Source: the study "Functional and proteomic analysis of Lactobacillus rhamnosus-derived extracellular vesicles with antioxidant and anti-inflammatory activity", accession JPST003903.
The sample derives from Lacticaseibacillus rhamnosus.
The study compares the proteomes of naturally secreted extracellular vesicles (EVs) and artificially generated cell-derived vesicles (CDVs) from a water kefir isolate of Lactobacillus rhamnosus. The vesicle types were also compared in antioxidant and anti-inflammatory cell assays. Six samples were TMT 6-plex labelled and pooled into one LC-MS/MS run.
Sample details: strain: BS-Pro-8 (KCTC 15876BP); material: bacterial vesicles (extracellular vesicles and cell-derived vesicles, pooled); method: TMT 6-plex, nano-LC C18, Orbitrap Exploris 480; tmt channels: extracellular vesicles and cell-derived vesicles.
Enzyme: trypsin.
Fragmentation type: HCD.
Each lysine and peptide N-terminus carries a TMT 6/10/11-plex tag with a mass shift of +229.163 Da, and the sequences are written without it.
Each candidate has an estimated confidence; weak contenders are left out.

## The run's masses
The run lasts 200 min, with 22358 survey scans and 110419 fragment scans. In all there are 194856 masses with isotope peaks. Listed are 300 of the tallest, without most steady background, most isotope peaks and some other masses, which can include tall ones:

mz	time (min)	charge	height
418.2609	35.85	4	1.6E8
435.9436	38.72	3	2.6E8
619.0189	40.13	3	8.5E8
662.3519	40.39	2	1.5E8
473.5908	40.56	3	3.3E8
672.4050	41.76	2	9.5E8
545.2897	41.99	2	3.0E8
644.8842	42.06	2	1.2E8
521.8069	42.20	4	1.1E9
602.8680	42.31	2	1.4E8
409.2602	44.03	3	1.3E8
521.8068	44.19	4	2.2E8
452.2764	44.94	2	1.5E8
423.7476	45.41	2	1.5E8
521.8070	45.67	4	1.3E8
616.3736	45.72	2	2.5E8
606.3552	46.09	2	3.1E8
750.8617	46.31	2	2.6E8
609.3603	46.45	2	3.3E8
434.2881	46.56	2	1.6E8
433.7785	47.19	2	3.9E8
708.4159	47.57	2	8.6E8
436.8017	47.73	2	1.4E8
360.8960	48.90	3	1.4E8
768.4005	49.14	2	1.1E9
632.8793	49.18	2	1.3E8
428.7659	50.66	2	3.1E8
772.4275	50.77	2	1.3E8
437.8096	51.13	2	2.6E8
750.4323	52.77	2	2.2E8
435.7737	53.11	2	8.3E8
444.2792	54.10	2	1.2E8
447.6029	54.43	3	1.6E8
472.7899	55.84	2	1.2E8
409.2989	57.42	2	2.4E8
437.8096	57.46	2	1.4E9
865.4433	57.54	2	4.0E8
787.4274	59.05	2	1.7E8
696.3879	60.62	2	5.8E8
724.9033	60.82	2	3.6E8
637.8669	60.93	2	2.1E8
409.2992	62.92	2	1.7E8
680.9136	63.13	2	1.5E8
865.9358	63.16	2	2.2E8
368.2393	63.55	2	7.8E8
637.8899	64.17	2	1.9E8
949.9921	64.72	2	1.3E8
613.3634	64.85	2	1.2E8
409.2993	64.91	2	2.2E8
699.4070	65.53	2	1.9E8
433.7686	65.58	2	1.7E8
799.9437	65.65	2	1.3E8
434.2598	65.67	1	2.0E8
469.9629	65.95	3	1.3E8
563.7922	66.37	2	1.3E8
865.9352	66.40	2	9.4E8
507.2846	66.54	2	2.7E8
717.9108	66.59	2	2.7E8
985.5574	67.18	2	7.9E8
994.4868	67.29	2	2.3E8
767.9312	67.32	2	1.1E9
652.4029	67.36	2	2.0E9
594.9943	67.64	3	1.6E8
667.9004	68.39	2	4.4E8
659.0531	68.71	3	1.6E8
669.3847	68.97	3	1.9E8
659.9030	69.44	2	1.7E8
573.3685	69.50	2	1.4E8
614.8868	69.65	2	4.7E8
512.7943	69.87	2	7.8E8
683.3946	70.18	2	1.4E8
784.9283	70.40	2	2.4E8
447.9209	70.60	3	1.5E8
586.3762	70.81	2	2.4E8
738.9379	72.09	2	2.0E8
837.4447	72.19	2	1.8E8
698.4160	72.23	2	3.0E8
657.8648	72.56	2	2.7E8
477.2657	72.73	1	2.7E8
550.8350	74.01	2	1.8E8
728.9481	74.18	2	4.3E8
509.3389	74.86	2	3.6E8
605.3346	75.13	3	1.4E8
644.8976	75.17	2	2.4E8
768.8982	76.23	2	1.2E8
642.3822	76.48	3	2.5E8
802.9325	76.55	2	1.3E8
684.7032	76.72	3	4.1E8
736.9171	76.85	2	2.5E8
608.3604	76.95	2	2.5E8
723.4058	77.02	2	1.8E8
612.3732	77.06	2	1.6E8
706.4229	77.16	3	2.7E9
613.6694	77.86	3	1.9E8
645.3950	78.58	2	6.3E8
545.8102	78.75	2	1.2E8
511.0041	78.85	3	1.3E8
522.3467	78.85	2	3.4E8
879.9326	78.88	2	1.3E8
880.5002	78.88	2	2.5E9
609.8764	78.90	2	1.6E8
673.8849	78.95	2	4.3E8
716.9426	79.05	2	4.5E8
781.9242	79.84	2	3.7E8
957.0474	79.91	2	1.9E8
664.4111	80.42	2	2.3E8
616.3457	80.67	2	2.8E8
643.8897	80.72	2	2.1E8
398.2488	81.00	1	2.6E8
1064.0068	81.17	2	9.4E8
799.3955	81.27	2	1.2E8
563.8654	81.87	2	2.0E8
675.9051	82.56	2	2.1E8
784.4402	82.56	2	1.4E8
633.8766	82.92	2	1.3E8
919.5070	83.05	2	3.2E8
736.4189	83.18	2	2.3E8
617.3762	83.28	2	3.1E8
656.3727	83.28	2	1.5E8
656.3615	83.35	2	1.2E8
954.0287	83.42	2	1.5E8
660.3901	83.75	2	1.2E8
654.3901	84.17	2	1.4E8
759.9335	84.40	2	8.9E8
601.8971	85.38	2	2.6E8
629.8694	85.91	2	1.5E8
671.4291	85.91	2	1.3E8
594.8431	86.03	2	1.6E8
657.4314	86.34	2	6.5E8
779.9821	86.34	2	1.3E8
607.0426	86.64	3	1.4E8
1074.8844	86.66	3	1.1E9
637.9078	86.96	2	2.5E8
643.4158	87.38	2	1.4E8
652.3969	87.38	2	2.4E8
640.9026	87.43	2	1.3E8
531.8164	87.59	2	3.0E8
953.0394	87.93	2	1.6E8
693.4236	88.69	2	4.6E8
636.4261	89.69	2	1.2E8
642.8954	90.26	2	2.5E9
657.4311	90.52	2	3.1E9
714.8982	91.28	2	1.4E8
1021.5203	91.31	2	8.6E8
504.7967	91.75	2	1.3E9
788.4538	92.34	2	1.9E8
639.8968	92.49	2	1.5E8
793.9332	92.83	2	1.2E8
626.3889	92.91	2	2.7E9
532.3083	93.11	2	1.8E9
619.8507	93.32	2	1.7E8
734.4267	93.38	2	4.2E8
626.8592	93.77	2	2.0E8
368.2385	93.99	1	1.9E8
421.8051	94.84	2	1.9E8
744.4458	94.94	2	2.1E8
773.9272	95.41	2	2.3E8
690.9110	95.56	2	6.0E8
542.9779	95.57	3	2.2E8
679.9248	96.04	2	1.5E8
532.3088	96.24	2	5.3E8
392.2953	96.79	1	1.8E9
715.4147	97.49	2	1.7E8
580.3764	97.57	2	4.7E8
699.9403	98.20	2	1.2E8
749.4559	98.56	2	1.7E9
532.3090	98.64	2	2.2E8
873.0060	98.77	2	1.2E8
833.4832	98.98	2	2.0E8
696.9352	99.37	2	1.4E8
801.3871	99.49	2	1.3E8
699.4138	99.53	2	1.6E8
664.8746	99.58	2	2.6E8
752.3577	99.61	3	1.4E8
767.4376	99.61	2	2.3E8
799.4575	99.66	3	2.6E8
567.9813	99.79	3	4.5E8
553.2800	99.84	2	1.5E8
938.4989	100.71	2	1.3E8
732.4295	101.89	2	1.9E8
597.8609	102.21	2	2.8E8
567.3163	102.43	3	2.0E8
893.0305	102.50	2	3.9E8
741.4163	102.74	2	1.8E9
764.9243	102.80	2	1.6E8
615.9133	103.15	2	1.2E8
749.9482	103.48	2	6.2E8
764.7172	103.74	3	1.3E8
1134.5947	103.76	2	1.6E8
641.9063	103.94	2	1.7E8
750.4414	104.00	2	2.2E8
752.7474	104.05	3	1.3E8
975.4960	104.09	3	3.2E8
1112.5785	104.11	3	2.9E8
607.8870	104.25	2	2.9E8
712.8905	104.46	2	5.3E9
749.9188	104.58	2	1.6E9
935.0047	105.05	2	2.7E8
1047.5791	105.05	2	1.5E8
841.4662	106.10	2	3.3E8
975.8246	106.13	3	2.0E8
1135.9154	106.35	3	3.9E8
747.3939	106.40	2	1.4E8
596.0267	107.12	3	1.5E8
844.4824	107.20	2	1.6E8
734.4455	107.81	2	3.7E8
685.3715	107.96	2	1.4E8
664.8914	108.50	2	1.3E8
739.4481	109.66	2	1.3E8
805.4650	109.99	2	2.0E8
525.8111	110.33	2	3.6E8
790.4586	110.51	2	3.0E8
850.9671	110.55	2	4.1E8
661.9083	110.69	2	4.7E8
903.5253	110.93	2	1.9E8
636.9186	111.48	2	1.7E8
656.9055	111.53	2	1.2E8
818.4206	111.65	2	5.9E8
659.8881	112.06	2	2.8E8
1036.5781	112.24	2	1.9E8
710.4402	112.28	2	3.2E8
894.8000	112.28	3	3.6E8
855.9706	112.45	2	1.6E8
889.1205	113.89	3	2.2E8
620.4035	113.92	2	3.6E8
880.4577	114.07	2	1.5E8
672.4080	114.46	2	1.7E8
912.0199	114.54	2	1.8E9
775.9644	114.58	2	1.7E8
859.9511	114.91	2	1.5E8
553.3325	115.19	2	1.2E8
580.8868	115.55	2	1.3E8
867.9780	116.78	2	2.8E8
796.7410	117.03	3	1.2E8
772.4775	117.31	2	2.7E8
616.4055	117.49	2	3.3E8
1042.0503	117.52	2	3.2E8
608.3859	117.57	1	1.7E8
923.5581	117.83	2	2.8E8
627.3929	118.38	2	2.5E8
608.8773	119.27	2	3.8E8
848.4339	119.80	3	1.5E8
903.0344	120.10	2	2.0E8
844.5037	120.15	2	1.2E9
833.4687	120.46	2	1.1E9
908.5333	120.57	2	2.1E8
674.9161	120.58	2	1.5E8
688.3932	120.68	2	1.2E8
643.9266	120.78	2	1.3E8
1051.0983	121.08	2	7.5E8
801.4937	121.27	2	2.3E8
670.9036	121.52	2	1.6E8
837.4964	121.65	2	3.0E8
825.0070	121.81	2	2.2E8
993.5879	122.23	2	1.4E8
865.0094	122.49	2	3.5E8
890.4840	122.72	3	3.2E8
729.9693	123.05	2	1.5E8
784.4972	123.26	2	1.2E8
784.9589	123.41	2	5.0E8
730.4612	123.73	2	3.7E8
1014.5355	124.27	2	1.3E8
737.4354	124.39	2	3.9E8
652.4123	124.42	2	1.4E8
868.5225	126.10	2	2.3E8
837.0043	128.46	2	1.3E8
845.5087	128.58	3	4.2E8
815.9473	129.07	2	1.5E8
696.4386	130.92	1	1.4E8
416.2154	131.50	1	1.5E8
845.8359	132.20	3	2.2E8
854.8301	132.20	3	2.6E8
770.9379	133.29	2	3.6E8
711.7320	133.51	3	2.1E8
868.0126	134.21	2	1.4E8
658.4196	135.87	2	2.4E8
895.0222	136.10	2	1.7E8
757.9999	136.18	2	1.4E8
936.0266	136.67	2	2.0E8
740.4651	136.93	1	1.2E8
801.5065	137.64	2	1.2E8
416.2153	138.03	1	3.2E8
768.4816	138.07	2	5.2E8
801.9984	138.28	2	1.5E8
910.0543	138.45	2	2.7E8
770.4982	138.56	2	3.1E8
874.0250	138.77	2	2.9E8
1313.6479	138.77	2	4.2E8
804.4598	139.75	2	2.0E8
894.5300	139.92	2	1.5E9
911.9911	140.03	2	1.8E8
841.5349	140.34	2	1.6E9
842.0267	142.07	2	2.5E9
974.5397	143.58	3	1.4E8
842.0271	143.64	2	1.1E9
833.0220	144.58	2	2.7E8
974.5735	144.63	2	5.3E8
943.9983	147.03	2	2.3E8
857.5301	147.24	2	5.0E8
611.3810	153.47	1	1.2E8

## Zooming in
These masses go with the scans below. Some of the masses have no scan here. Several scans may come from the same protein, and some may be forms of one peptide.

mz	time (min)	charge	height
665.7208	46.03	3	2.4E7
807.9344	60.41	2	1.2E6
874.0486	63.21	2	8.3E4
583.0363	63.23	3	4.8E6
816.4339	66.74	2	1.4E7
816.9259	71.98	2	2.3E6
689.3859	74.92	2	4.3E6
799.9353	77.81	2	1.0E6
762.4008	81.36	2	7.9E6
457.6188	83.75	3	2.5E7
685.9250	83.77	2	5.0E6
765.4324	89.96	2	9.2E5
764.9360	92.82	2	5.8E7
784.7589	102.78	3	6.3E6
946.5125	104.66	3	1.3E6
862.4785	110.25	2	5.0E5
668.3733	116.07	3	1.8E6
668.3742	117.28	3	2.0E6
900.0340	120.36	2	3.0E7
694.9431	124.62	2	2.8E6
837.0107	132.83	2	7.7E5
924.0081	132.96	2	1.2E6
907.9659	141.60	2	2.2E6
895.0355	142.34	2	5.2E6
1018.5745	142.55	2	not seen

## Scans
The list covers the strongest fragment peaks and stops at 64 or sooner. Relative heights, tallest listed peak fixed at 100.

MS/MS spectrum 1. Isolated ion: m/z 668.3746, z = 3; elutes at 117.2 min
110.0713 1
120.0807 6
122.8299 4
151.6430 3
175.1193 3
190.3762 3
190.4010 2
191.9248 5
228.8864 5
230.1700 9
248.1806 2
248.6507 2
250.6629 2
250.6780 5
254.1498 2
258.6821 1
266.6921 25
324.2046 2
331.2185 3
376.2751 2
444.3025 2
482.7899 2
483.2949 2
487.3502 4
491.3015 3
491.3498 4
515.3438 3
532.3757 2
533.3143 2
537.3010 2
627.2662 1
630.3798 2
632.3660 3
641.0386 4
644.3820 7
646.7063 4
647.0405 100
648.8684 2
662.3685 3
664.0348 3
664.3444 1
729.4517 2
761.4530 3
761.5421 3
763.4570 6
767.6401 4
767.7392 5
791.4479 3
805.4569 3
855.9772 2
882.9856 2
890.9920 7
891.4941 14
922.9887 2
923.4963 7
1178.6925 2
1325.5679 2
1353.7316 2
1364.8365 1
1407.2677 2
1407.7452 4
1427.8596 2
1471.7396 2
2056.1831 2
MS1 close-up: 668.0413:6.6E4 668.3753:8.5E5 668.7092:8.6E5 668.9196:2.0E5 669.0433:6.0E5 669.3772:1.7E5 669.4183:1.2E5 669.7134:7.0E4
Proposed sequence: TLAEFM(+15.99)TFAVDKR
How sure: 99%
Explained peaks: 647.0405 -> precursor-CH4SO(3+), 266.6921 -> y2(2+), 230.1700 -> intact tag, 644.3820 -> b4, 120.0807 -> F immonium, 763.4570 -> a5, 487.3502 -> a3, 1407.7452 -> b11-CH4SO, 515.3438 -> b3, 791.4479 -> b5, 175.1193 -> y1, 662.3685 -> precursor-H2O(3+), 331.2185 -> b1, 444.3025 -> b2, 532.3757 -> y2, 483.2949 -> y6(2+)+i, 1471.7396 -> b11, 482.7899 -> y6(2+), 729.4517 -> y4-NH3, 630.3798 -> y3-NH3, 533.3143 -> y7(2+), 324.2046 -> y3(2+)

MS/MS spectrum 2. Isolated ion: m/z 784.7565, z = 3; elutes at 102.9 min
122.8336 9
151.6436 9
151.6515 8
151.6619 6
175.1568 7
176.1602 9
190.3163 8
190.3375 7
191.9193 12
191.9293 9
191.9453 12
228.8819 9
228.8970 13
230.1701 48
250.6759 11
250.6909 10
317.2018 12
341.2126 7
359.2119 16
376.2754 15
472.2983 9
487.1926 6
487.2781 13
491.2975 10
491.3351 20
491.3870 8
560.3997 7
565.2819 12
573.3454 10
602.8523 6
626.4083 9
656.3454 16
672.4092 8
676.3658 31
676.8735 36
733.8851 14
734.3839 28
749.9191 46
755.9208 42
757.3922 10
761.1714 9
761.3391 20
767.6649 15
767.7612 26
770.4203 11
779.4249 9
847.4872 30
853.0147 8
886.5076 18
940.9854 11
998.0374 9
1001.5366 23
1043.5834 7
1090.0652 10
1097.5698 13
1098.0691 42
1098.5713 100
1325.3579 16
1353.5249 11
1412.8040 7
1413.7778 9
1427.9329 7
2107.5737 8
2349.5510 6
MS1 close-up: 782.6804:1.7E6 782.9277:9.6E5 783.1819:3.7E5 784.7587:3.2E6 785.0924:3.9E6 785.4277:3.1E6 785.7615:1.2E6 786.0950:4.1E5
Proposed sequence: ELTVVDDQYGRPSWTK
How sure: 99%
Explained peaks: 230.1701 -> intact tag, 676.8735 -> y9(2+)+i, 676.3658 -> y9(2+), 847.4872 -> y5, 1001.5366 -> b7, 886.5076 -> b6, 359.2119 -> b1, 376.2754 -> y1, 733.8851 -> y10(2+), 940.9854 -> y14(2+), 573.3454 -> b3, 472.2983 -> b2, 672.4092 -> b4, 1043.5834 -> y7-NH3

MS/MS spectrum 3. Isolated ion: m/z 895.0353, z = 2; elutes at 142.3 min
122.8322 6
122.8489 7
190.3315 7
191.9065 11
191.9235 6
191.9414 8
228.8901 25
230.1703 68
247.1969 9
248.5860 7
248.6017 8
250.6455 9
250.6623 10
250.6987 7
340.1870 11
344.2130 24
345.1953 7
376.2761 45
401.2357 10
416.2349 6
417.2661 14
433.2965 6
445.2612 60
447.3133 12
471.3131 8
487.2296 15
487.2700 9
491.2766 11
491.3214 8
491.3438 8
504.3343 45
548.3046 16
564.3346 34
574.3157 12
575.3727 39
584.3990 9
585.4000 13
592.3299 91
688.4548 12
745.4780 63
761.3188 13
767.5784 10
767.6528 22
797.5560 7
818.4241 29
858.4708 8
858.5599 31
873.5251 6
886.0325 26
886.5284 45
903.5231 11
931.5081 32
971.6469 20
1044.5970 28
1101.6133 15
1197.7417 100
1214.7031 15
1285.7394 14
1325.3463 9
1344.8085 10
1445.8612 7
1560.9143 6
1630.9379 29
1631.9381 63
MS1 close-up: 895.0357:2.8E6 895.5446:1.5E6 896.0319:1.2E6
Proposed sequence: NTFPELLGLAGAK
How sure: 99%
Explained peaks: 1197.7417 -> y10, 592.3299 -> b3, 230.1703 -> intact tag, 745.4780 -> y6, 445.2612 -> b2, 886.5284 -> precursor-NH3(2+), 504.3343 -> y3, 376.2761 -> y1, 575.3727 -> y4, 564.3346 -> a3, 931.5081 -> b6, 858.5599 -> y7, 818.4241 -> b5, 1044.5970 -> b7, 886.0325 -> precursor-H2O(2+), 344.2130 -> b1, 971.6469 -> y8, 1214.7031 -> b9, 1101.6133 -> b8, 1285.7394 -> b10, 417.2661 -> a2, 688.4548 -> y5, 447.3133 -> y2, 574.3157 -> b3-H2O, 340.1870 -> int(PEL), 1344.8085 -> y11, 1445.8612 -> y12

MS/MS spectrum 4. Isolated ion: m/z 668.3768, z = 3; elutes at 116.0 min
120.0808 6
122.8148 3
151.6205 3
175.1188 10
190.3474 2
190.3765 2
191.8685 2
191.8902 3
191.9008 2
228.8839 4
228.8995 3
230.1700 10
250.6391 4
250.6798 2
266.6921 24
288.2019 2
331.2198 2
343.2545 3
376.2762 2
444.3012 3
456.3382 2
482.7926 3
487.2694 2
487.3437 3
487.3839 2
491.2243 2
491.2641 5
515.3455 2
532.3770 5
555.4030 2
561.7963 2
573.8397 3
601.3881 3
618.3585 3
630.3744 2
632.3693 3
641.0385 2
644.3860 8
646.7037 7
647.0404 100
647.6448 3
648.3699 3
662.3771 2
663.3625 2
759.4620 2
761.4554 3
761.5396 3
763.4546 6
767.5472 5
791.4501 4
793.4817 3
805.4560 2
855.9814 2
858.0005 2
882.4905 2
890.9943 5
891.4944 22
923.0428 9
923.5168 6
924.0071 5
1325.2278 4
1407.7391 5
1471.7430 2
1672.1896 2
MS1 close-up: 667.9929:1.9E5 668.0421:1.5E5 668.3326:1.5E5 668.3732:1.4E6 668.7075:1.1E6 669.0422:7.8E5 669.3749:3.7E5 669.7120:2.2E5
Same precursor as scan 1. Recurring here: that scan's b2, b4, b5, b11, y1, y2, y2(2+) and y6(2+).
Proposed sequence: TLAEFM(+15.99)TFAVDKR
How sure: 99%
Explained peaks: 647.0404 -> precursor-CH4SO(3+), 266.6921 -> y2(2+), 230.1700 -> intact tag, 175.1188 -> y1, 644.3860 -> b4, 763.4546 -> a5, 120.0808 -> F immonium, 1407.7391 -> b11-CH4SO, 532.3770 -> y2, 791.4501 -> b5, 482.7926 -> y6(2+), 444.3012 -> b2, 487.3437 -> a3, 331.2198 -> b1, 1471.7430 -> b11, 630.3744 -> y3-NH3

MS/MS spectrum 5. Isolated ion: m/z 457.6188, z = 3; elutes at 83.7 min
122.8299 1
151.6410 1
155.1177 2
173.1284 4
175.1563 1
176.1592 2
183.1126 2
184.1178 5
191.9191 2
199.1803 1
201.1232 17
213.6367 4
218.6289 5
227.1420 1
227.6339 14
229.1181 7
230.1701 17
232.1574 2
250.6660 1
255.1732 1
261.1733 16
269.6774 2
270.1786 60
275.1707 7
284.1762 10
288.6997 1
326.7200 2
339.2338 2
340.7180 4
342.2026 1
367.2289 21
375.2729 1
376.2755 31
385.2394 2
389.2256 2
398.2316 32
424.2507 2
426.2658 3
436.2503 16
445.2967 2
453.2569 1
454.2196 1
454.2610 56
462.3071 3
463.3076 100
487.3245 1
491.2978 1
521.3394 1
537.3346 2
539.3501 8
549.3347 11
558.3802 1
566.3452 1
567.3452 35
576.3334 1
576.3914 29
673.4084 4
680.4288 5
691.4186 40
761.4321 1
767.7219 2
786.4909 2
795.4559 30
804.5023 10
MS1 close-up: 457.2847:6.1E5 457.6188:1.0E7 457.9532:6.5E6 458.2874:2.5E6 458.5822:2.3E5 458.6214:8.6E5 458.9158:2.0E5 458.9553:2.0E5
Proposed sequence: HSILDLSK
How sure: 99%
Explained peaks: 463.3076 -> y2, 454.2610 -> b2, 691.4186 -> y4, 567.3452 -> b3, 398.2316 -> b5(2+), 376.2755 -> y1, 795.4559 -> b5, 576.3914 -> y3, 367.2289 -> b1, 201.1232 -> int(SI), 230.1701 -> intact tag, 436.2503 -> b2-H2O, 227.6339 -> b2(2+), 549.3347 -> b3-H2O, 804.5023 -> y5, 284.1762 -> b3(2+), 539.3501 -> a3, 229.1181 -> int(LD), 275.1707 -> b3-H2O(2+), 218.6289 -> b2-H2O(2+), 680.4288 -> b4, 184.1178 -> b1(2+), 173.1284 -> int(SI-CO), 340.7180 -> b4(2+), 673.4084 -> y4-H2O, 426.2658 -> a2, 389.2256 -> b5-H2O(2+), 786.4909 -> y5-H2O, 183.1126 -> int(SI-H2O), 232.1574 -> y2(2+), 339.2338 -> a1, 445.2967 -> y2-H2O, 558.3802 -> y3-H2O, 342.2026 -> int(ILD), 288.6997 -> y3(2+)

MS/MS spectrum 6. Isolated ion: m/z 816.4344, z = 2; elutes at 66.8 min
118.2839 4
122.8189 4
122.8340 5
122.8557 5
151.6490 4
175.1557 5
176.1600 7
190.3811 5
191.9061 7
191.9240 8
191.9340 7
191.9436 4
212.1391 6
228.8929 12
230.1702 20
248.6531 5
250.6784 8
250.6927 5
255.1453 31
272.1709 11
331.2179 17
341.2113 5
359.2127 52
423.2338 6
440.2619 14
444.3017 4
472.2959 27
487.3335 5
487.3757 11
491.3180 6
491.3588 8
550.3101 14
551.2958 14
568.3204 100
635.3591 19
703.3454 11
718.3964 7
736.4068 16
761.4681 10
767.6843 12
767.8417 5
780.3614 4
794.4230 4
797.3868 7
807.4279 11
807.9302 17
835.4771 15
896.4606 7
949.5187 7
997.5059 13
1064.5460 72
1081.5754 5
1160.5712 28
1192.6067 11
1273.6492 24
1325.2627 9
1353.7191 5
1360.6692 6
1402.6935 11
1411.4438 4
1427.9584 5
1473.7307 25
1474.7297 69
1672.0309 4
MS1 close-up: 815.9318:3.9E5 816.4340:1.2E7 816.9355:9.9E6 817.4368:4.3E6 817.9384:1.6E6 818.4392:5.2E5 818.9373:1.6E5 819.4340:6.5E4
Proposed sequence: EIYTVNDQPAPR
How sure: 99%
Explained peaks: 568.3204 -> y5, 1064.5460 -> b7, 359.2127 -> b1, 255.1453 -> y2-NH3, 1160.5712 -> y10, 472.2959 -> b2, 1273.6492 -> y11, 230.1702 -> intact tag, 635.3591 -> b3, 331.2179 -> a1, 807.9302 -> precursor-H2O(2+)+i, 736.4068 -> b4, 835.4771 -> b5, 440.2619 -> y4, 551.2958 -> y5-NH3, 997.5059 -> y9, 1192.6067 -> b8, 272.1709 -> y2, 807.4279 -> precursor-H2O(2+), 718.3964 -> b4-H2O, 797.3868 -> y7, 949.5187 -> b6, 896.4606 -> y8, 423.2338 -> y4-NH3, 780.3614 -> y7-NH3, 444.3017 -> a2

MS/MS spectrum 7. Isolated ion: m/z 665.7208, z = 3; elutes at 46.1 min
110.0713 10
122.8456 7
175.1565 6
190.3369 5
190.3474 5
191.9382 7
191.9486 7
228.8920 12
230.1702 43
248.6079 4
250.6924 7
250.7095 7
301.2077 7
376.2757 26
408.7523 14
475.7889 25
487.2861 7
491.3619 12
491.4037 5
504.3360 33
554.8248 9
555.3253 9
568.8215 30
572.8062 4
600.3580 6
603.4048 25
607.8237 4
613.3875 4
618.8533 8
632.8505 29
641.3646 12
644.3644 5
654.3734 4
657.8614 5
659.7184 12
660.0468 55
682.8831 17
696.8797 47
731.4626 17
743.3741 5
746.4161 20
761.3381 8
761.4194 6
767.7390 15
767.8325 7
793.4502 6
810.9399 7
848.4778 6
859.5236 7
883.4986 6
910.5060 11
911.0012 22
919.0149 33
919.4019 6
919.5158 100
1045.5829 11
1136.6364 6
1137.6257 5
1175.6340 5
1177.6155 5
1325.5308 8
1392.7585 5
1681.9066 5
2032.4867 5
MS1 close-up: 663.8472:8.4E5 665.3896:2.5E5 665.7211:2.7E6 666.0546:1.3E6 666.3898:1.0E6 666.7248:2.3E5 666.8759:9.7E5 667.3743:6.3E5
Proposed sequence: AKYEGEQQVQK
How sure: 99%
Explained peaks: 660.0468 -> precursor-NH3(3+), 696.8797 -> b8(2+), 230.1702 -> intact tag, 504.3360 -> y2, 568.8215 -> b6(2+), 632.8505 -> b7(2+), 376.2757 -> y1, 603.4048 -> y3, 475.7889 -> b4(2+), 746.4161 -> b9(2+), 731.4626 -> y4, 659.7184 -> precursor-H2O(3+), 1045.5829 -> y7, 301.2077 -> b1, 859.5236 -> y5, 1136.6364 -> b6, 1392.7585 -> b8

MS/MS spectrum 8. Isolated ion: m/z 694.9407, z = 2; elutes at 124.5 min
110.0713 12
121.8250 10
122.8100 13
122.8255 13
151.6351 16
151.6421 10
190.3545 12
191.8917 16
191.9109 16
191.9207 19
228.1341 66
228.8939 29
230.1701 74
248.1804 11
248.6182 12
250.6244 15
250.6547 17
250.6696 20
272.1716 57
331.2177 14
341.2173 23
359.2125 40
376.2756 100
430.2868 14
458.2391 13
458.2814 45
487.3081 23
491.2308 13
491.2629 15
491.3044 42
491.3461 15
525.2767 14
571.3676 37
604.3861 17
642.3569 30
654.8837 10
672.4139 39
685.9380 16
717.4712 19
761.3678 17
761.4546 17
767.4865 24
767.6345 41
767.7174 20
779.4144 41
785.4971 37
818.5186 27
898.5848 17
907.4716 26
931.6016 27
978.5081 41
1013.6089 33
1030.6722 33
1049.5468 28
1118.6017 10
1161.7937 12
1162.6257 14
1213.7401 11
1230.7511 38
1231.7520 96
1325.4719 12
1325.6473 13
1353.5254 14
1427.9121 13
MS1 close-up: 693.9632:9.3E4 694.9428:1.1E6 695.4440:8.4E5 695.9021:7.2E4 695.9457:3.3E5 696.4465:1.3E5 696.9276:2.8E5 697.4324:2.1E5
Proposed sequence: EVLTLIDK
How sure: 99%
Explained peaks: 376.2756 -> y1, 230.1701 -> intact tag, 458.2814 -> b2, 491.3044 -> y2, 359.2125 -> b1, 672.4139 -> b4, 571.3676 -> b3, 785.4971 -> b5, 1013.6089 -> b7, 1030.6722 -> y7, 931.6016 -> y6, 818.5186 -> y5, 767.4865 -> b5-H2O, 717.4712 -> y4, 604.3861 -> y3, 898.5848 -> b6, 685.9380 -> precursor-H2O(2+), 331.2177 -> a1, 430.2868 -> a2

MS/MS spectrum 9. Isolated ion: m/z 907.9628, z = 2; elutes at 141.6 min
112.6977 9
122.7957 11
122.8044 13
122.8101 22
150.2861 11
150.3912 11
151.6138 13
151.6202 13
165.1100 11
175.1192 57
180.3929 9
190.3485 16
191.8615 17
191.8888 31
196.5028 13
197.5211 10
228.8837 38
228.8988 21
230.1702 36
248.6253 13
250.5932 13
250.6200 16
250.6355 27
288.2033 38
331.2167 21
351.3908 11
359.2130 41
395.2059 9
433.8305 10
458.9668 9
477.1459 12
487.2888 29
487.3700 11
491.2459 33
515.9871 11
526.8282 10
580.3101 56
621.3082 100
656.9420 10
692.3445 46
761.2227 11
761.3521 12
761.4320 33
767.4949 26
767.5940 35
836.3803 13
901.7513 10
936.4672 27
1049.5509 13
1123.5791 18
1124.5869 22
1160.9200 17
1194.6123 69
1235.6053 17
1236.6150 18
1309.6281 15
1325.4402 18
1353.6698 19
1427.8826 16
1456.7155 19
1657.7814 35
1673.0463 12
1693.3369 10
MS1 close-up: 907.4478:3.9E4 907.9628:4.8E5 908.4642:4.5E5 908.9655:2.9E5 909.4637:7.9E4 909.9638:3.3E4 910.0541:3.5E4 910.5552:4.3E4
Proposed sequence: EFDAPFLADYELR
How sure: 99%
Explained peaks: 621.3082 -> b3, 1194.6123 -> y10, 175.1192 -> y1, 580.3101 -> y4, 692.3445 -> b4, 359.2130 -> b1, 288.2033 -> y2, 230.1702 -> intact tag, 936.4672 -> b6, 1124.5869 -> y9+i, 331.2167 -> a1, 1456.7155 -> y12, 1123.5791 -> y9, 1236.6150 -> b9+i, 1235.6053 -> b9, 1049.5509 -> b7

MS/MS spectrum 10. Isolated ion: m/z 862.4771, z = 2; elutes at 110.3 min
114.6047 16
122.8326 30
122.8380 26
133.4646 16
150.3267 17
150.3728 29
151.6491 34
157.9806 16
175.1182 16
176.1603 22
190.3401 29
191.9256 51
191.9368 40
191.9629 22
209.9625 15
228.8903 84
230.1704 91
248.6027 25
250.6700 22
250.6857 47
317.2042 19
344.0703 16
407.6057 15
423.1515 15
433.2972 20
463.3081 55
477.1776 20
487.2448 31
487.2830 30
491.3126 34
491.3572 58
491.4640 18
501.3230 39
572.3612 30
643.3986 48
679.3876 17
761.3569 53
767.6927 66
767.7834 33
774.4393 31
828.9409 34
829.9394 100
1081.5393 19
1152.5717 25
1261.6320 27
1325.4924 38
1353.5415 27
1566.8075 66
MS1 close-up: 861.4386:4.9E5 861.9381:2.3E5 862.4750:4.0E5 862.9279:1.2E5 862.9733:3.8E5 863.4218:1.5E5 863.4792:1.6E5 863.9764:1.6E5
Proposed sequence: SIAAAMAEATDSK
How sure: 90%
Explained peaks: 230.1704 -> intact tag, 463.3081 -> y2, 643.3986 -> b5, 501.3230 -> b3, 774.4393 -> b6, 572.3612 -> b4, 1261.6320 -> b11, 1152.5717 -> y9, 317.2042 -> b1, 1081.5393 -> y8, 679.3876 -> y4

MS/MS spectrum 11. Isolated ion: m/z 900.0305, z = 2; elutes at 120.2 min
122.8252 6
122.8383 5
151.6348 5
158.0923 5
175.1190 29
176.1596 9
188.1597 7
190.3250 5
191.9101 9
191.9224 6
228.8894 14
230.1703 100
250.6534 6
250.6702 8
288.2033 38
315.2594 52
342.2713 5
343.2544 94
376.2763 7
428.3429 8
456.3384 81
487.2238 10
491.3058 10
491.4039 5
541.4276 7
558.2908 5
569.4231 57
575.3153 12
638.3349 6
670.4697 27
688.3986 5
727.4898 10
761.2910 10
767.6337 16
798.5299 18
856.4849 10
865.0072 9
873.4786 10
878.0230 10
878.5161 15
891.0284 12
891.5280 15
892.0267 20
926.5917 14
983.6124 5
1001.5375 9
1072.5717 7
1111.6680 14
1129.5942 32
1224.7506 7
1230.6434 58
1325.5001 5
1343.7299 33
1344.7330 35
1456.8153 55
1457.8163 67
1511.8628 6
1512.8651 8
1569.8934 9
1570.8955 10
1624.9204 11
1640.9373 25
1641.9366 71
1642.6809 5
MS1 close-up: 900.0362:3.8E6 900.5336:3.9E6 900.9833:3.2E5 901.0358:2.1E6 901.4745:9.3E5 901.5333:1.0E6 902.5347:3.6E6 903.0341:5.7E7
Proposed sequence: ILITGAQGQLGTELR
How sure: 99%
Explained peaks: 230.1703 -> intact tag, 343.2544 -> b1, 456.3384 -> b2, 1457.8163 -> y14+i, 1230.6434 -> y12, 569.4231 -> b3, 1456.8153 -> y14, 315.2594 -> a1, 288.2033 -> y2, 1344.7330 -> y13+i, 1343.7299 -> y13, 1129.5942 -> y11, 175.1190 -> y1, 670.4697 -> b4, 892.0267 -> precursor-NH3(2+)+i, 798.5299 -> b6, 891.5280 -> precursor-NH3(2+), 1111.6680 -> b9, 926.5917 -> b7, 575.3153 -> y5, 891.0284 -> precursor-H2O(2+), 873.4786 -> y8, 727.4898 -> b5, 1001.5375 -> y9, 1512.8651 -> b13+i, 428.3429 -> a2, 1072.5717 -> y10, 1224.7506 -> b10, 541.4276 -> a3, 1511.8628 -> b13, 688.3986 -> y6, 158.0923 -> y1-NH3, 983.6124 -> b8, 558.2908 -> y5-NH3

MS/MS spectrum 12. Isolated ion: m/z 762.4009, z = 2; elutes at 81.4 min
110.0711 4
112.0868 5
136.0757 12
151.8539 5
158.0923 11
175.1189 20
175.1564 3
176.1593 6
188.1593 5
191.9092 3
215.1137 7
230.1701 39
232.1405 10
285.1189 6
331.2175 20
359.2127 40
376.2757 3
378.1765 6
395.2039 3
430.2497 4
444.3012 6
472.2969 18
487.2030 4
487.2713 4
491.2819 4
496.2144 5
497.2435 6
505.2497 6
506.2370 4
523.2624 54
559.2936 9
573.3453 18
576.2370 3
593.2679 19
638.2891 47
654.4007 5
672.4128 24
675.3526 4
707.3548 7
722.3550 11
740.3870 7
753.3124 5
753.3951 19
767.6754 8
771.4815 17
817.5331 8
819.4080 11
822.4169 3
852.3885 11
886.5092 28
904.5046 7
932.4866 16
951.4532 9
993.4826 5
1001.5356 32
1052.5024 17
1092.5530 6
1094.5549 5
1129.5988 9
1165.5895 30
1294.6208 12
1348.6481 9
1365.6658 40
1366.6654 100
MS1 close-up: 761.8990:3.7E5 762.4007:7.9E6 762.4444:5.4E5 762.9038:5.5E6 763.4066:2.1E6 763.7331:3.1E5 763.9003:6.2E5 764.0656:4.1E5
Relative to scan 2, this peptide measures about 828.46 Da lighter. Shared peaks include that scan's b1, b2, b3, b4, b6 and b7.
Proposed sequence: ELTVVDDQYGR
How sure: 99%
Explained peaks: 523.2624 -> y4, 638.2891 -> y5, 359.2127 -> b1, 230.1701 -> intact tag, 1001.5356 -> b7, 1165.5895 -> y10, 886.5092 -> b6, 672.4128 -> b4, 175.1189 -> y1, 331.2175 -> a1, 753.3951 -> precursor-H2O(2+), 573.3453 -> b3, 472.2969 -> b2, 771.4815 -> b5, 1052.5024 -> y9, 136.0757 -> Y immonium, 158.0923 -> y1-NH3, 852.3885 -> y7, 232.1405 -> y2, 951.4532 -> y8, 1129.5988 -> b8, 215.1137 -> y2-NH3, 444.3012 -> a2, 505.2497 -> y4-H2O, 378.1765 -> y3-NH3, 654.4007 -> b4-H2O, 112.0868 -> R-NH3 immonium, 753.3124 -> y6, 506.2370 -> y4-NH3, 395.2039 -> y3

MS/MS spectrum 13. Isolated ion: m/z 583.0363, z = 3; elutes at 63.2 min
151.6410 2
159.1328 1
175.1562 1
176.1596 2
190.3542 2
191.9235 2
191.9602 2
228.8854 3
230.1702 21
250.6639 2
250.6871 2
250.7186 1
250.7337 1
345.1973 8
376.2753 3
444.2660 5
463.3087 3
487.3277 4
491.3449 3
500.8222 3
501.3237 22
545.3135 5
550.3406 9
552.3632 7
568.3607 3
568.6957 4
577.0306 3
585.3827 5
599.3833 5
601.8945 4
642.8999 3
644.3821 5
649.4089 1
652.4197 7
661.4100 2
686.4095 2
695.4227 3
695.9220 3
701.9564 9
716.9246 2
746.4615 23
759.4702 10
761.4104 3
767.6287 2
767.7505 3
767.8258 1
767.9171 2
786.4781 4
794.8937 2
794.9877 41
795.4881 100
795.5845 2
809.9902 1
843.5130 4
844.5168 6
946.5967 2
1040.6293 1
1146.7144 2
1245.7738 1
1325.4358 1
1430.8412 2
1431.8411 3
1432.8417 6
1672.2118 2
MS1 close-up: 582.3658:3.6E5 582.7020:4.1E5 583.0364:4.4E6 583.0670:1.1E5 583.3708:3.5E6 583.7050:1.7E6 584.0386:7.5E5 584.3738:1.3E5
Proposed sequence: DVTVKPVSSK
How sure: 99%
Explained peaks: 746.4615 -> y5, 501.3237 -> b5(2+), 230.1702 -> intact tag, 701.9564 -> y9(2+), 550.3406 -> y3, 345.1973 -> b1, 652.4197 -> y8(2+), 552.3632 -> y6(2+), 444.2660 -> b2, 545.3135 -> b3, 599.3833 -> b7(2+), 644.3821 -> b4, 601.8945 -> y7(2+), 577.0306 -> precursor-H2O(3+), 376.2753 -> y1, 463.3087 -> y2, 642.8999 -> b8(2+), 686.4095 -> b9(2+), 649.4089 -> y4

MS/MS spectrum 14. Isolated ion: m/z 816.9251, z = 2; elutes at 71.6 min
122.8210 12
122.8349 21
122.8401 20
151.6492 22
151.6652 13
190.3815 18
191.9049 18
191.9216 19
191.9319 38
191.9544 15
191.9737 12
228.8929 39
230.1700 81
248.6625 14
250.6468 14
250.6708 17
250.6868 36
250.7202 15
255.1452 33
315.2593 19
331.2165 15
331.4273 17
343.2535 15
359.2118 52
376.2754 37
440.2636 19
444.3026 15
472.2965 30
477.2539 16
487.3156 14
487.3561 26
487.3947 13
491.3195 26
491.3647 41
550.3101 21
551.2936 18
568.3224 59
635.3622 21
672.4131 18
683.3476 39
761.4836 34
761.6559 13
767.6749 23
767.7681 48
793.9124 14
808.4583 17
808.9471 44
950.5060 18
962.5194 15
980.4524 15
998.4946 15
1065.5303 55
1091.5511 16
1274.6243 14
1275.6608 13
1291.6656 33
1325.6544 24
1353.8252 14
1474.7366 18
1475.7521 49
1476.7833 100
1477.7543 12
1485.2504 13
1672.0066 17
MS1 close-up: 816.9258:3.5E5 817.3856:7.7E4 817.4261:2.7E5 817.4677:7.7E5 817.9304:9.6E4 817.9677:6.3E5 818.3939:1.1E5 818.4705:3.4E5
Proposed sequence: EIYTVDDQPAPR
How sure: 99%
Explained peaks: 230.1700 -> intact tag, 568.3224 -> y5, 1065.5303 -> b7, 359.2118 -> b1, 683.3476 -> y6, 255.1452 -> y2-NH3, 472.2965 -> b2, 635.3622 -> b3, 440.2636 -> y4, 551.2936 -> y5-NH3, 950.5060 -> b6, 444.3026 -> a2, 331.2165 -> a1, 998.4946 -> y9, 1274.6243 -> y11

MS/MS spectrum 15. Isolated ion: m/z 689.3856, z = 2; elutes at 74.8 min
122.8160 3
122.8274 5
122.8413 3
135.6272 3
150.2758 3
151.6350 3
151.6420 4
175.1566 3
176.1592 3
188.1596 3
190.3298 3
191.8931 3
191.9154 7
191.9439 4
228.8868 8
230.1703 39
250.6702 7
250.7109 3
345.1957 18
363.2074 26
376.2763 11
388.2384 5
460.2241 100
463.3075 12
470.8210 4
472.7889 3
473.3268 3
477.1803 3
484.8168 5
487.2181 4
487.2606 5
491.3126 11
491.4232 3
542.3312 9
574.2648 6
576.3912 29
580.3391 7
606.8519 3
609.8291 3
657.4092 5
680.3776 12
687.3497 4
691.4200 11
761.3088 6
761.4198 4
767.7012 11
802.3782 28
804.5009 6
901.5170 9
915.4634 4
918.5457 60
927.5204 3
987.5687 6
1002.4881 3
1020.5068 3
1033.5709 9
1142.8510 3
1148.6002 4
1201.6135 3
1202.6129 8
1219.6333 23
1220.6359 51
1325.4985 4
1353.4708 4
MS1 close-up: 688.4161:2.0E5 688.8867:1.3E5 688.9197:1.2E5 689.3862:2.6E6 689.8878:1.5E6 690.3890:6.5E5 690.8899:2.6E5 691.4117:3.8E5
Proposed sequence: DDINDVTK
How sure: 80%
Runners-up: DDNIDVTK 15%
Explained peaks for the leading candidate: 460.2241 -> b2, 918.5457 -> y6, 230.1703 -> intact tag, 576.3912 -> y3, 802.3782 -> b5, 345.1957 -> b1, 680.3776 -> precursor-H2O(2+), 376.2763 -> y1, 691.4200 -> y4, 901.5170 -> y6-NH3, 1033.5709 -> y7, 687.3497 -> b4, 1002.4881 -> b7

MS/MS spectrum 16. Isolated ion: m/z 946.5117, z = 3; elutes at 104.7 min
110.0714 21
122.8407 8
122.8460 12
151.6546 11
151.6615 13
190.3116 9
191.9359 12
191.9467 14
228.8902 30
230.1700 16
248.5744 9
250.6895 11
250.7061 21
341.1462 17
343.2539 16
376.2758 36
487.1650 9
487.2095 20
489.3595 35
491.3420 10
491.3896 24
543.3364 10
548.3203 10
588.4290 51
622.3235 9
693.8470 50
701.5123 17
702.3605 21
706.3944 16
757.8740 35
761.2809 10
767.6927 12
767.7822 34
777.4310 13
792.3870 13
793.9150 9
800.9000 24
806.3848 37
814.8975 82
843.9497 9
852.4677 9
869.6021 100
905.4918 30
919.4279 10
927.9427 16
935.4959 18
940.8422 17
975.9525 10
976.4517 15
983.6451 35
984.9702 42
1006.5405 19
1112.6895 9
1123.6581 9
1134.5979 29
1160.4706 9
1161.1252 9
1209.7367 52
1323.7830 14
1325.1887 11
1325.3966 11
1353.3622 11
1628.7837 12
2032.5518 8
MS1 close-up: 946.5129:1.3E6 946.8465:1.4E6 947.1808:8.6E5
Proposed sequence: LAEYAQTQHDQNPENPAIVLK
How sure: 99%
Explained peaks: 869.6021 -> y6, 814.8975 -> b12(2+), 1209.7367 -> y9, 588.4290 -> y3, 693.8470 -> b10(2+), 984.9702 -> b15(2+), 806.3848 -> b12-NH3(2+), 376.2758 -> y1, 489.3595 -> y2, 983.6451 -> y7, 757.8740 -> b11(2+), 905.4918 -> b6, 1134.5979 -> b8, 110.0714 -> H immonium, 1006.5405 -> b7, 701.5123 -> y4, 341.1462 -> int(NPE), 940.8422 -> precursor-NH3(3+), 927.9427 -> b14(2+), 343.2539 -> b1, 706.3944 -> b4, 230.1700 -> intact tag, 976.4517 -> b15-NH3(2+), 1323.7830 -> y10, 777.4310 -> b5, 1628.7837 -> b12, 975.9525 -> b15-H2O(2+), 543.3364 -> b3, 919.4279 -> b14-NH3(2+), 622.3235 -> int(PENPAI), 1112.6895 -> y8, 852.4677 -> y13(2+), 843.9497 -> y13-NH3(2+)

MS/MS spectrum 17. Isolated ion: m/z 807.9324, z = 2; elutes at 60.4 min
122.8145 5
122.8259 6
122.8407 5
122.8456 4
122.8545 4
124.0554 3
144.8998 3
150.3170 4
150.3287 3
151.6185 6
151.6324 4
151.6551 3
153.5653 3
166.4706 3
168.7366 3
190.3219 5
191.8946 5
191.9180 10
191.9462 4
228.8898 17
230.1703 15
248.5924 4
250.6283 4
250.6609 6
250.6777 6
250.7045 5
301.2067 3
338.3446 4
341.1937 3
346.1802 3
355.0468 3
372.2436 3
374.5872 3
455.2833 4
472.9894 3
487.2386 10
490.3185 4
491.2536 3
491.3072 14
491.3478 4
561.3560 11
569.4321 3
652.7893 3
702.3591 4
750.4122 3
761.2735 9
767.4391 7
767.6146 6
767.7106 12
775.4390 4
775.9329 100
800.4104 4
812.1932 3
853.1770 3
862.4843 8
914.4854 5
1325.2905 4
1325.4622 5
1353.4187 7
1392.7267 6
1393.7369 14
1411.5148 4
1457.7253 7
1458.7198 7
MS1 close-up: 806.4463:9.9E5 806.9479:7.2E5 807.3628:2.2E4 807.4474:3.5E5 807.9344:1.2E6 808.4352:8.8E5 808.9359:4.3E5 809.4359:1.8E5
Proposed sequence: AAM(+15.99)AYSVDAGGK
How sure: 90%
Explained peaks: 775.9329 -> precursor-CH4SO(2+), 230.1703 -> intact tag, 561.3560 -> y4, 862.4843 -> y7, 490.3185 -> y3, 455.2833 -> b3-CH4SO, 372.2436 -> b2, 301.2067 -> b1

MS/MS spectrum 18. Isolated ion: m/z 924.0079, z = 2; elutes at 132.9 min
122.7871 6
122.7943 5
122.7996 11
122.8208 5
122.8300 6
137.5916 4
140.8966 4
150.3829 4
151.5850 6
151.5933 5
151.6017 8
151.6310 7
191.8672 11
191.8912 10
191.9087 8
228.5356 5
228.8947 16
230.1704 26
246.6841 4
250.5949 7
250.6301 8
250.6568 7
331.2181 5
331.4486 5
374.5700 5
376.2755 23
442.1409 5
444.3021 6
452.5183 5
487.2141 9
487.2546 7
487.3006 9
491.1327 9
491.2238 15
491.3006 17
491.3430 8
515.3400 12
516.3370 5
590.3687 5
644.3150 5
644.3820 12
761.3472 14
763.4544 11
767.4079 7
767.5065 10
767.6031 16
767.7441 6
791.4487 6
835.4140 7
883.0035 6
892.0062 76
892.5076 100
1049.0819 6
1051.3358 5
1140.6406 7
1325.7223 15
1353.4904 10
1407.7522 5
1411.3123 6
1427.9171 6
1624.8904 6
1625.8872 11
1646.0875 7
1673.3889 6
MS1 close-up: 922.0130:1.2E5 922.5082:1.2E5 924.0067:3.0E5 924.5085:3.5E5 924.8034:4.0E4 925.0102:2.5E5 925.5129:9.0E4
Compared with scan 1, this peptide measures about 156.10 Da lighter. Recurring here: that scan's b1, b2, b3, b4 and b5. Moved by the same mass: that scan's y2 to 376.2755 (y1 here).
Proposed sequence: TLAEFM(+15.99)TFAVDK
How sure: 99%
Explained peaks: 892.5076 -> precursor-CH4SO(2+)+i, 892.0062 -> precursor-CH4SO(2+), 230.1704 -> intact tag, 376.2755 -> y1, 491.3006 -> y2, 644.3820 -> b4, 515.3400 -> b3, 763.4544 -> a5, 791.4487 -> b5, 444.3021 -> b2, 331.2181 -> b1, 590.3687 -> y3

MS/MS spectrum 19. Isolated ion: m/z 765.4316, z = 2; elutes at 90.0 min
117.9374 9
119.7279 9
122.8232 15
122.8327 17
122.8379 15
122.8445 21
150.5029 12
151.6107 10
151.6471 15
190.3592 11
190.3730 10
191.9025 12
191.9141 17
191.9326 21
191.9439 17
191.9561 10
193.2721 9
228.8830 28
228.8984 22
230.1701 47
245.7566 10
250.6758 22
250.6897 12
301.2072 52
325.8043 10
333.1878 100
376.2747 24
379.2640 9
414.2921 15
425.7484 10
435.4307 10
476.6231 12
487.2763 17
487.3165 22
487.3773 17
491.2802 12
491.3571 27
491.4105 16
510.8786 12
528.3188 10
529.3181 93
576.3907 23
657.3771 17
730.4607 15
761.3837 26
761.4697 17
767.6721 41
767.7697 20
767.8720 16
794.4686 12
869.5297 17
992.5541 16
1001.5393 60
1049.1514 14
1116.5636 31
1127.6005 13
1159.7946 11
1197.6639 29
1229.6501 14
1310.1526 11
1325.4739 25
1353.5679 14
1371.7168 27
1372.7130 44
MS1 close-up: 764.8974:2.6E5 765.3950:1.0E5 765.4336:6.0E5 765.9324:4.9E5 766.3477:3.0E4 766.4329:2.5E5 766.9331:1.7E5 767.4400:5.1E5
Proposed sequence: AIN(+0.98)QLVNVDGTR
How sure: 50%
Runners-up: ALN(+0.98)QLVNVDGTR 50%
Explained peaks for the leading candidate: 333.1878 -> y3, 529.3181 -> b3, 1001.5393 -> y9, 301.2072 -> b1, 230.1701 -> intact tag, 1116.5636 -> y10, 1197.6639 -> b9, 657.3771 -> b4, 869.5297 -> b6, 414.2921 -> b2, 1229.6501 -> y11

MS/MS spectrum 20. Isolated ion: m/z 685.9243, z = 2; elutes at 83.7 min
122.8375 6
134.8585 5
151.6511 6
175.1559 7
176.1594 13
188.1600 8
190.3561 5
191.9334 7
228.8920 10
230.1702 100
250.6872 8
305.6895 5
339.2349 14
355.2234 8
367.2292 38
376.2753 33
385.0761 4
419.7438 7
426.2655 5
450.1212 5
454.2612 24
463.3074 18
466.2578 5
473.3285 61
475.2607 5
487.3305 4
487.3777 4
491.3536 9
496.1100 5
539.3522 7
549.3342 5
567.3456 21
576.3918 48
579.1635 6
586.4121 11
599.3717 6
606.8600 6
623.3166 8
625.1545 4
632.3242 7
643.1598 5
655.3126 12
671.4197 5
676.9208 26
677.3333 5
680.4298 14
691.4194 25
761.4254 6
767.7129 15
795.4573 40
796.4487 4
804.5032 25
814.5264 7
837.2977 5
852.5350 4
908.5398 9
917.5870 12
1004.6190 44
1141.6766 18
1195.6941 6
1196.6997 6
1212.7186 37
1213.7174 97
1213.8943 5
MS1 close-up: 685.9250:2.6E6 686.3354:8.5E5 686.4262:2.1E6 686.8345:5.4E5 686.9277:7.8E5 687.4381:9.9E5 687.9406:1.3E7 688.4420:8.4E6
The same neutral mass as scan 5, at another charge and at about the same time. The peaks in common include that scan's b3, b4, b5, y1, y2, y3, y4 and y5.
Proposed sequence: HSILDLSK
How sure: 99%
Explained peaks: 230.1702 -> intact tag, 576.3918 -> y3, 1004.6190 -> y7, 795.4573 -> b5, 367.2292 -> b1, 376.2753 -> y1, 676.9208 -> precursor-H2O(2+), 804.5032 -> y5, 691.4194 -> y4, 454.2612 -> b2, 567.3456 -> b3, 463.3074 -> y2, 680.4298 -> b4, 339.2349 -> a1, 917.5870 -> y6, 908.5398 -> b6, 539.3522 -> a3, 426.2655 -> a2, 549.3342 -> b3-H2O

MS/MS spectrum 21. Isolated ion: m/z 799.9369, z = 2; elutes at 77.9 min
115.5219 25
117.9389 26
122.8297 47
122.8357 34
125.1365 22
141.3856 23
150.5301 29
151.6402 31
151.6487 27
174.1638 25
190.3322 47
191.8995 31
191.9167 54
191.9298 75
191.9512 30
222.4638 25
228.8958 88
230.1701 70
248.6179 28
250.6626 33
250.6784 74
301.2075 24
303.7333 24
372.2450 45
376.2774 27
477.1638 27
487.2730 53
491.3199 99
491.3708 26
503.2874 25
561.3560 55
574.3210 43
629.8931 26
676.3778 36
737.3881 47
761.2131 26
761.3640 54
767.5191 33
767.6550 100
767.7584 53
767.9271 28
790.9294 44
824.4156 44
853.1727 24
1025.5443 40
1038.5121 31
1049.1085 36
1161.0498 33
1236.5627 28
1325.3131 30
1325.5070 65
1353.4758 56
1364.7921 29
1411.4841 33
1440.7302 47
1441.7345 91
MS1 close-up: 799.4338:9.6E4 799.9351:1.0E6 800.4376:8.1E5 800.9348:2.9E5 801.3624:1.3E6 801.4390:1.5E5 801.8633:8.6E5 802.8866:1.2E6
Against scan 17, this peptide measures about 15.99 Da lighter. The peaks in common include that scan's b1, b2 and y4.
Proposed sequence: AAMAYSVDAGGK
How sure: 99%
Explained peaks: 230.1701 -> intact tag, 561.3560 -> y4, 737.3881 -> b5, 372.2450 -> b2, 824.4156 -> b6, 790.9294 -> precursor-H2O(2+), 574.3210 -> b4, 1025.5443 -> y8, 676.3778 -> y5, 1038.5121 -> b8, 376.2774 -> y1, 503.2874 -> b3, 301.2075 -> b1

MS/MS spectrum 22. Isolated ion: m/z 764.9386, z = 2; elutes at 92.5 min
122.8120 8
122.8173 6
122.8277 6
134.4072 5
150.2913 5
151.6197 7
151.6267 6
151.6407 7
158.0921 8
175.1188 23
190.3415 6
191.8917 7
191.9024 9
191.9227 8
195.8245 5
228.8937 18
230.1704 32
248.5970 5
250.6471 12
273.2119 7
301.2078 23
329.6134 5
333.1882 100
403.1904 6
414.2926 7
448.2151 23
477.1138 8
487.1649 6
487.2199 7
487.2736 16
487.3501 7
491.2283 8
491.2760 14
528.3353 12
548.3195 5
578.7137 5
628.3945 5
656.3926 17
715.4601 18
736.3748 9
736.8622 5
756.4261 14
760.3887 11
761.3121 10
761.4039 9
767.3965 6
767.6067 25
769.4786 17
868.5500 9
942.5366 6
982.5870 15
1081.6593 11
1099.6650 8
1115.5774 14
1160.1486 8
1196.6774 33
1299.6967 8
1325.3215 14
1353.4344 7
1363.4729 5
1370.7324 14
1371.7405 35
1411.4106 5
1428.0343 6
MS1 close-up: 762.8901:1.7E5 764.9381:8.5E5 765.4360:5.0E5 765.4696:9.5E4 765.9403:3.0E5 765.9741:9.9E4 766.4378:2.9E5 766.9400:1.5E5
Proposed sequence: AINQLVNVDGTR
How sure: 60%
Runners-up: ALNQLVNVDGTR 40%
Explained peaks for the leading candidate: 333.1882 -> y3, 1196.6774 -> b9, 230.1704 -> intact tag, 301.2078 -> b1, 175.1188 -> y1, 448.2151 -> y4, 769.4786 -> b5, 656.3926 -> b4, 982.5870 -> b7, 1115.5774 -> y10, 756.4261 -> precursor-NH3(2+), 528.3353 -> b3, 760.3887 -> y7, 1081.6593 -> b8, 868.5500 -> b6, 158.0921 -> y1-NH3, 414.2926 -> b2, 273.2119 -> a1, 628.3945 -> a4

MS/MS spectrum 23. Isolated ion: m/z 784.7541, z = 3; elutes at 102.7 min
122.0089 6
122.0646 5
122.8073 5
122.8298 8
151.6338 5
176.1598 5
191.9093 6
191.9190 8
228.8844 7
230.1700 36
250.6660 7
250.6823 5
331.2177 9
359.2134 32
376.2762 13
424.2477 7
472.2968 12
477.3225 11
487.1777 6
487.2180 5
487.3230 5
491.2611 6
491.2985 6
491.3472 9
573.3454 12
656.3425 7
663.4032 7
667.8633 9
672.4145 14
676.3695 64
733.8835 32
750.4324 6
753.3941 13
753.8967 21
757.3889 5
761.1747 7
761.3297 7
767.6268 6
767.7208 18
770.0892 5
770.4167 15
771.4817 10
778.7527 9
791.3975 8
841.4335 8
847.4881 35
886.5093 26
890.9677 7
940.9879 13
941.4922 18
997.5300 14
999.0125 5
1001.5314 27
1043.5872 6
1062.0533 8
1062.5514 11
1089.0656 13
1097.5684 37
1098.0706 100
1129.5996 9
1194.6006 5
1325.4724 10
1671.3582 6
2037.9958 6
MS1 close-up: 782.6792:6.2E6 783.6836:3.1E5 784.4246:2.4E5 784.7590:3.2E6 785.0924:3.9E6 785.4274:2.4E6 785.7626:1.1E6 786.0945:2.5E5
The same precursor as scan 2 and at about the same time. Shared peaks include scan 2's b4, b6, b7, y1, y5, y9(2+), y10(2+) and y14(2+).
Proposed sequence: ELTVVDDQYGRPSWTK
How sure: 90%
Explained peaks: 676.3695 -> y9(2+), 230.1700 -> intact tag, 847.4881 -> y5, 733.8835 -> y10(2+), 359.2134 -> b1, 1001.5314 -> b7, 886.5093 -> b6, 753.8967 -> b11(2+)+i, 941.4922 -> y14(2+)+i, 997.5300 -> y15(2+), 672.4145 -> b4, 940.9879 -> y14(2+), 753.3941 -> b11(2+), 376.2762 -> y1, 573.3454 -> b3, 472.2968 -> b2, 477.3225 -> y2, 771.4817 -> b5, 1129.5996 -> b8, 778.7527 -> precursor-H2O(3+), 331.2177 -> a1, 667.8633 -> y9-NH3(2+), 791.3975 -> y11(2+), 663.4032 -> y3, 424.2477 -> y5(2+), 1043.5872 -> y7-NH3, 750.4324 -> y4

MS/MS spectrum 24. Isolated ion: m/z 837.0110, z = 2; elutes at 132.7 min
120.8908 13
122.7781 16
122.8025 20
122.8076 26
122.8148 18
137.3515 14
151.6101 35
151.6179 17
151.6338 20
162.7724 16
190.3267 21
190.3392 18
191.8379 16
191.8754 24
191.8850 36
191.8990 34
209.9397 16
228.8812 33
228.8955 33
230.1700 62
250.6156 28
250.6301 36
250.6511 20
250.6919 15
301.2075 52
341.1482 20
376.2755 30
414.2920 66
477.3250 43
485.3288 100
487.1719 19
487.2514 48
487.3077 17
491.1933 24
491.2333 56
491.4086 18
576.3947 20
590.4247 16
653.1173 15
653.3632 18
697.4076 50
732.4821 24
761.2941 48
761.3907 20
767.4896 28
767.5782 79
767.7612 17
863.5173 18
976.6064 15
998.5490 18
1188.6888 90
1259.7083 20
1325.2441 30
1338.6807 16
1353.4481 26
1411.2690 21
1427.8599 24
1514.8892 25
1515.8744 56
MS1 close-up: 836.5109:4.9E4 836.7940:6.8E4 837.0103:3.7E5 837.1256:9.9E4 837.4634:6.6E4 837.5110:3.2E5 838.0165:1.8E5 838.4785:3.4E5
Proposed sequence: AIAPDLMGVVTK
How sure: 99%
Explained peaks: 485.3288 -> b3, 1188.6888 -> y9, 414.2920 -> b2, 230.1700 -> intact tag, 301.2075 -> b1, 697.4076 -> b5, 477.3250 -> y2, 376.2755 -> y1, 732.4821 -> y5, 576.3947 -> y3, 998.5490 -> b8, 863.5173 -> y6, 976.6064 -> y7

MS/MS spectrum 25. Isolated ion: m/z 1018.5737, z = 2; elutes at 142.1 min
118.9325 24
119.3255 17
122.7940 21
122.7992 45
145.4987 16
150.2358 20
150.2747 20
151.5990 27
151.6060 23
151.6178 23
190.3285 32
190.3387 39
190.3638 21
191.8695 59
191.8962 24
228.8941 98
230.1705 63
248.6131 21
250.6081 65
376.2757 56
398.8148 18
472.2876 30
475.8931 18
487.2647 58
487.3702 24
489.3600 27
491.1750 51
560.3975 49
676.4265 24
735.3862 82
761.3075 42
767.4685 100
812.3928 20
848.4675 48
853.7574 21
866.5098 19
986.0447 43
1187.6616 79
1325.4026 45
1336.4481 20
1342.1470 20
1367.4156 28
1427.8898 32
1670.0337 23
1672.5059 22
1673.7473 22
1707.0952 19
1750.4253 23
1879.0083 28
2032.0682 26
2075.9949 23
Proposed sequence: ATGFEIPTWQDALK at M+1
How sure: 85%
Explained peaks: 735.3862 -> b5, 1187.6616 -> y8, 230.1705 -> intact tag, 376.2757 -> y1, 560.3975 -> y3, 848.4675 -> b6, 489.3600 -> y2

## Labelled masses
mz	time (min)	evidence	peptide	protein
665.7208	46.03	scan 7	AKYEGEQQVQK	rmlD
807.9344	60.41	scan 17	AAM(+15.99)AYSVDAGGK	Farnesyl diphosphate synthase (A0AAP8J2F7)
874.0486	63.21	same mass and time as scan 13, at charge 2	DVTVKPVSSK	rmlD
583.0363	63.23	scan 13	DVTVKPVSSK	rmlD
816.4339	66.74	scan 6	EIYTVNDQPAPR	rmlD
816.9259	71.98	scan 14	EIYTVDDQPAPR	rmlD (or a close relative)
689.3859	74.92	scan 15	DDINDVTK (uncertain)	Farnesyl diphosphate synthase (A0AAP8J2F7), if the peptide is right
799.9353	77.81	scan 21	AAMAYSVDAGGK	Farnesyl diphosphate synthase (A0AAP8J2F7)
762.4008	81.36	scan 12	ELTVVDDQYGR	rmlD
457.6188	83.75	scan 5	HSILDLSK	rmlD
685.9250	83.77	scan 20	HSILDLSK	rmlD
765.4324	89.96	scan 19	AIN(+0.98)QLVNVDGTR (I or L uncertain)	rmlD
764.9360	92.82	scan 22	AINQLVNVDGTR (I or L uncertain)	rmlD
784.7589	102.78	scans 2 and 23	ELTVVDDQYGRPSWTK	rmlD
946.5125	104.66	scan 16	LAEYAQTQHDQNPENPAIVLK	Ribonucleotide reductase assembly protein NrdI (A0AAP8J0R0)
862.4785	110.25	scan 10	SIAAAMAEATDSK	SorC family transcriptional regulator (A0A2A5L6K4)
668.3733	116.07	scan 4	TLAEFM(+15.99)TFAVDKR	rmlD
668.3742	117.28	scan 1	TLAEFM(+15.99)TFAVDKR	rmlD
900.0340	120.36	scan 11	ILITGAQGQLGTELR	rmlD
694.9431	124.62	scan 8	EVLTLIDK	SorC family transcriptional regulator (A0A2A5L6K4)
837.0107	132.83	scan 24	AIAPDLMGVVTK	SorC family transcriptional regulator (A0A2A5L6K4)
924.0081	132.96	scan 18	TLAEFM(+15.99)TFAVDK	rmlD
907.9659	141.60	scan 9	EFDAPFLADYELR	Ribonucleotide reductase assembly protein NrdI (A0AAP8J0R0)
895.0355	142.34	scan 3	NTFPELLGLAGAK	Farnesyl diphosphate synthase (A0AAP8J2F7)
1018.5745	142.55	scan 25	ATGFEIPTWQDALK at M+1	rmlD

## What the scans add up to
- Scans 1, 2, 4, 5, 6, 7, 11, 12, 13, 14, 18, 19, 20, 22, 23 and 25: 12 peptides of dTDP-4-dehydrorhamnose reductase (rmlD, Q58Z15). These scans cover residues 3-17, 73-84, 112-123, 129-139, 173-201, 229-238, 249-256 and 259-272 of its 280 residues. 1 of the peptides could also come from a close relative.
- Scans 3, 17 and 21: 2 peptides of Farnesyl diphosphate synthase (CYJ91_01080, A0AAP8J2F7). These scans cover residues 30-41 and 238-250 of its 283 residues. Scan 15 may belong here too.
- Scans 8, 10 and 24: 3 peptides of SorC family transcriptional regulator (BWR10_04395, A0A2A5L6K4). These scans cover residues 10-21, 190-202 and 228-235 of its 345 residues.
- Scans 9 and 16: 2 peptides of Ribonucleotide reductase assembly protein NrdI (CYJ91_09965, A0AAP8J0R0). These scans cover residues 23-43 and 122-134 of its 156 residues.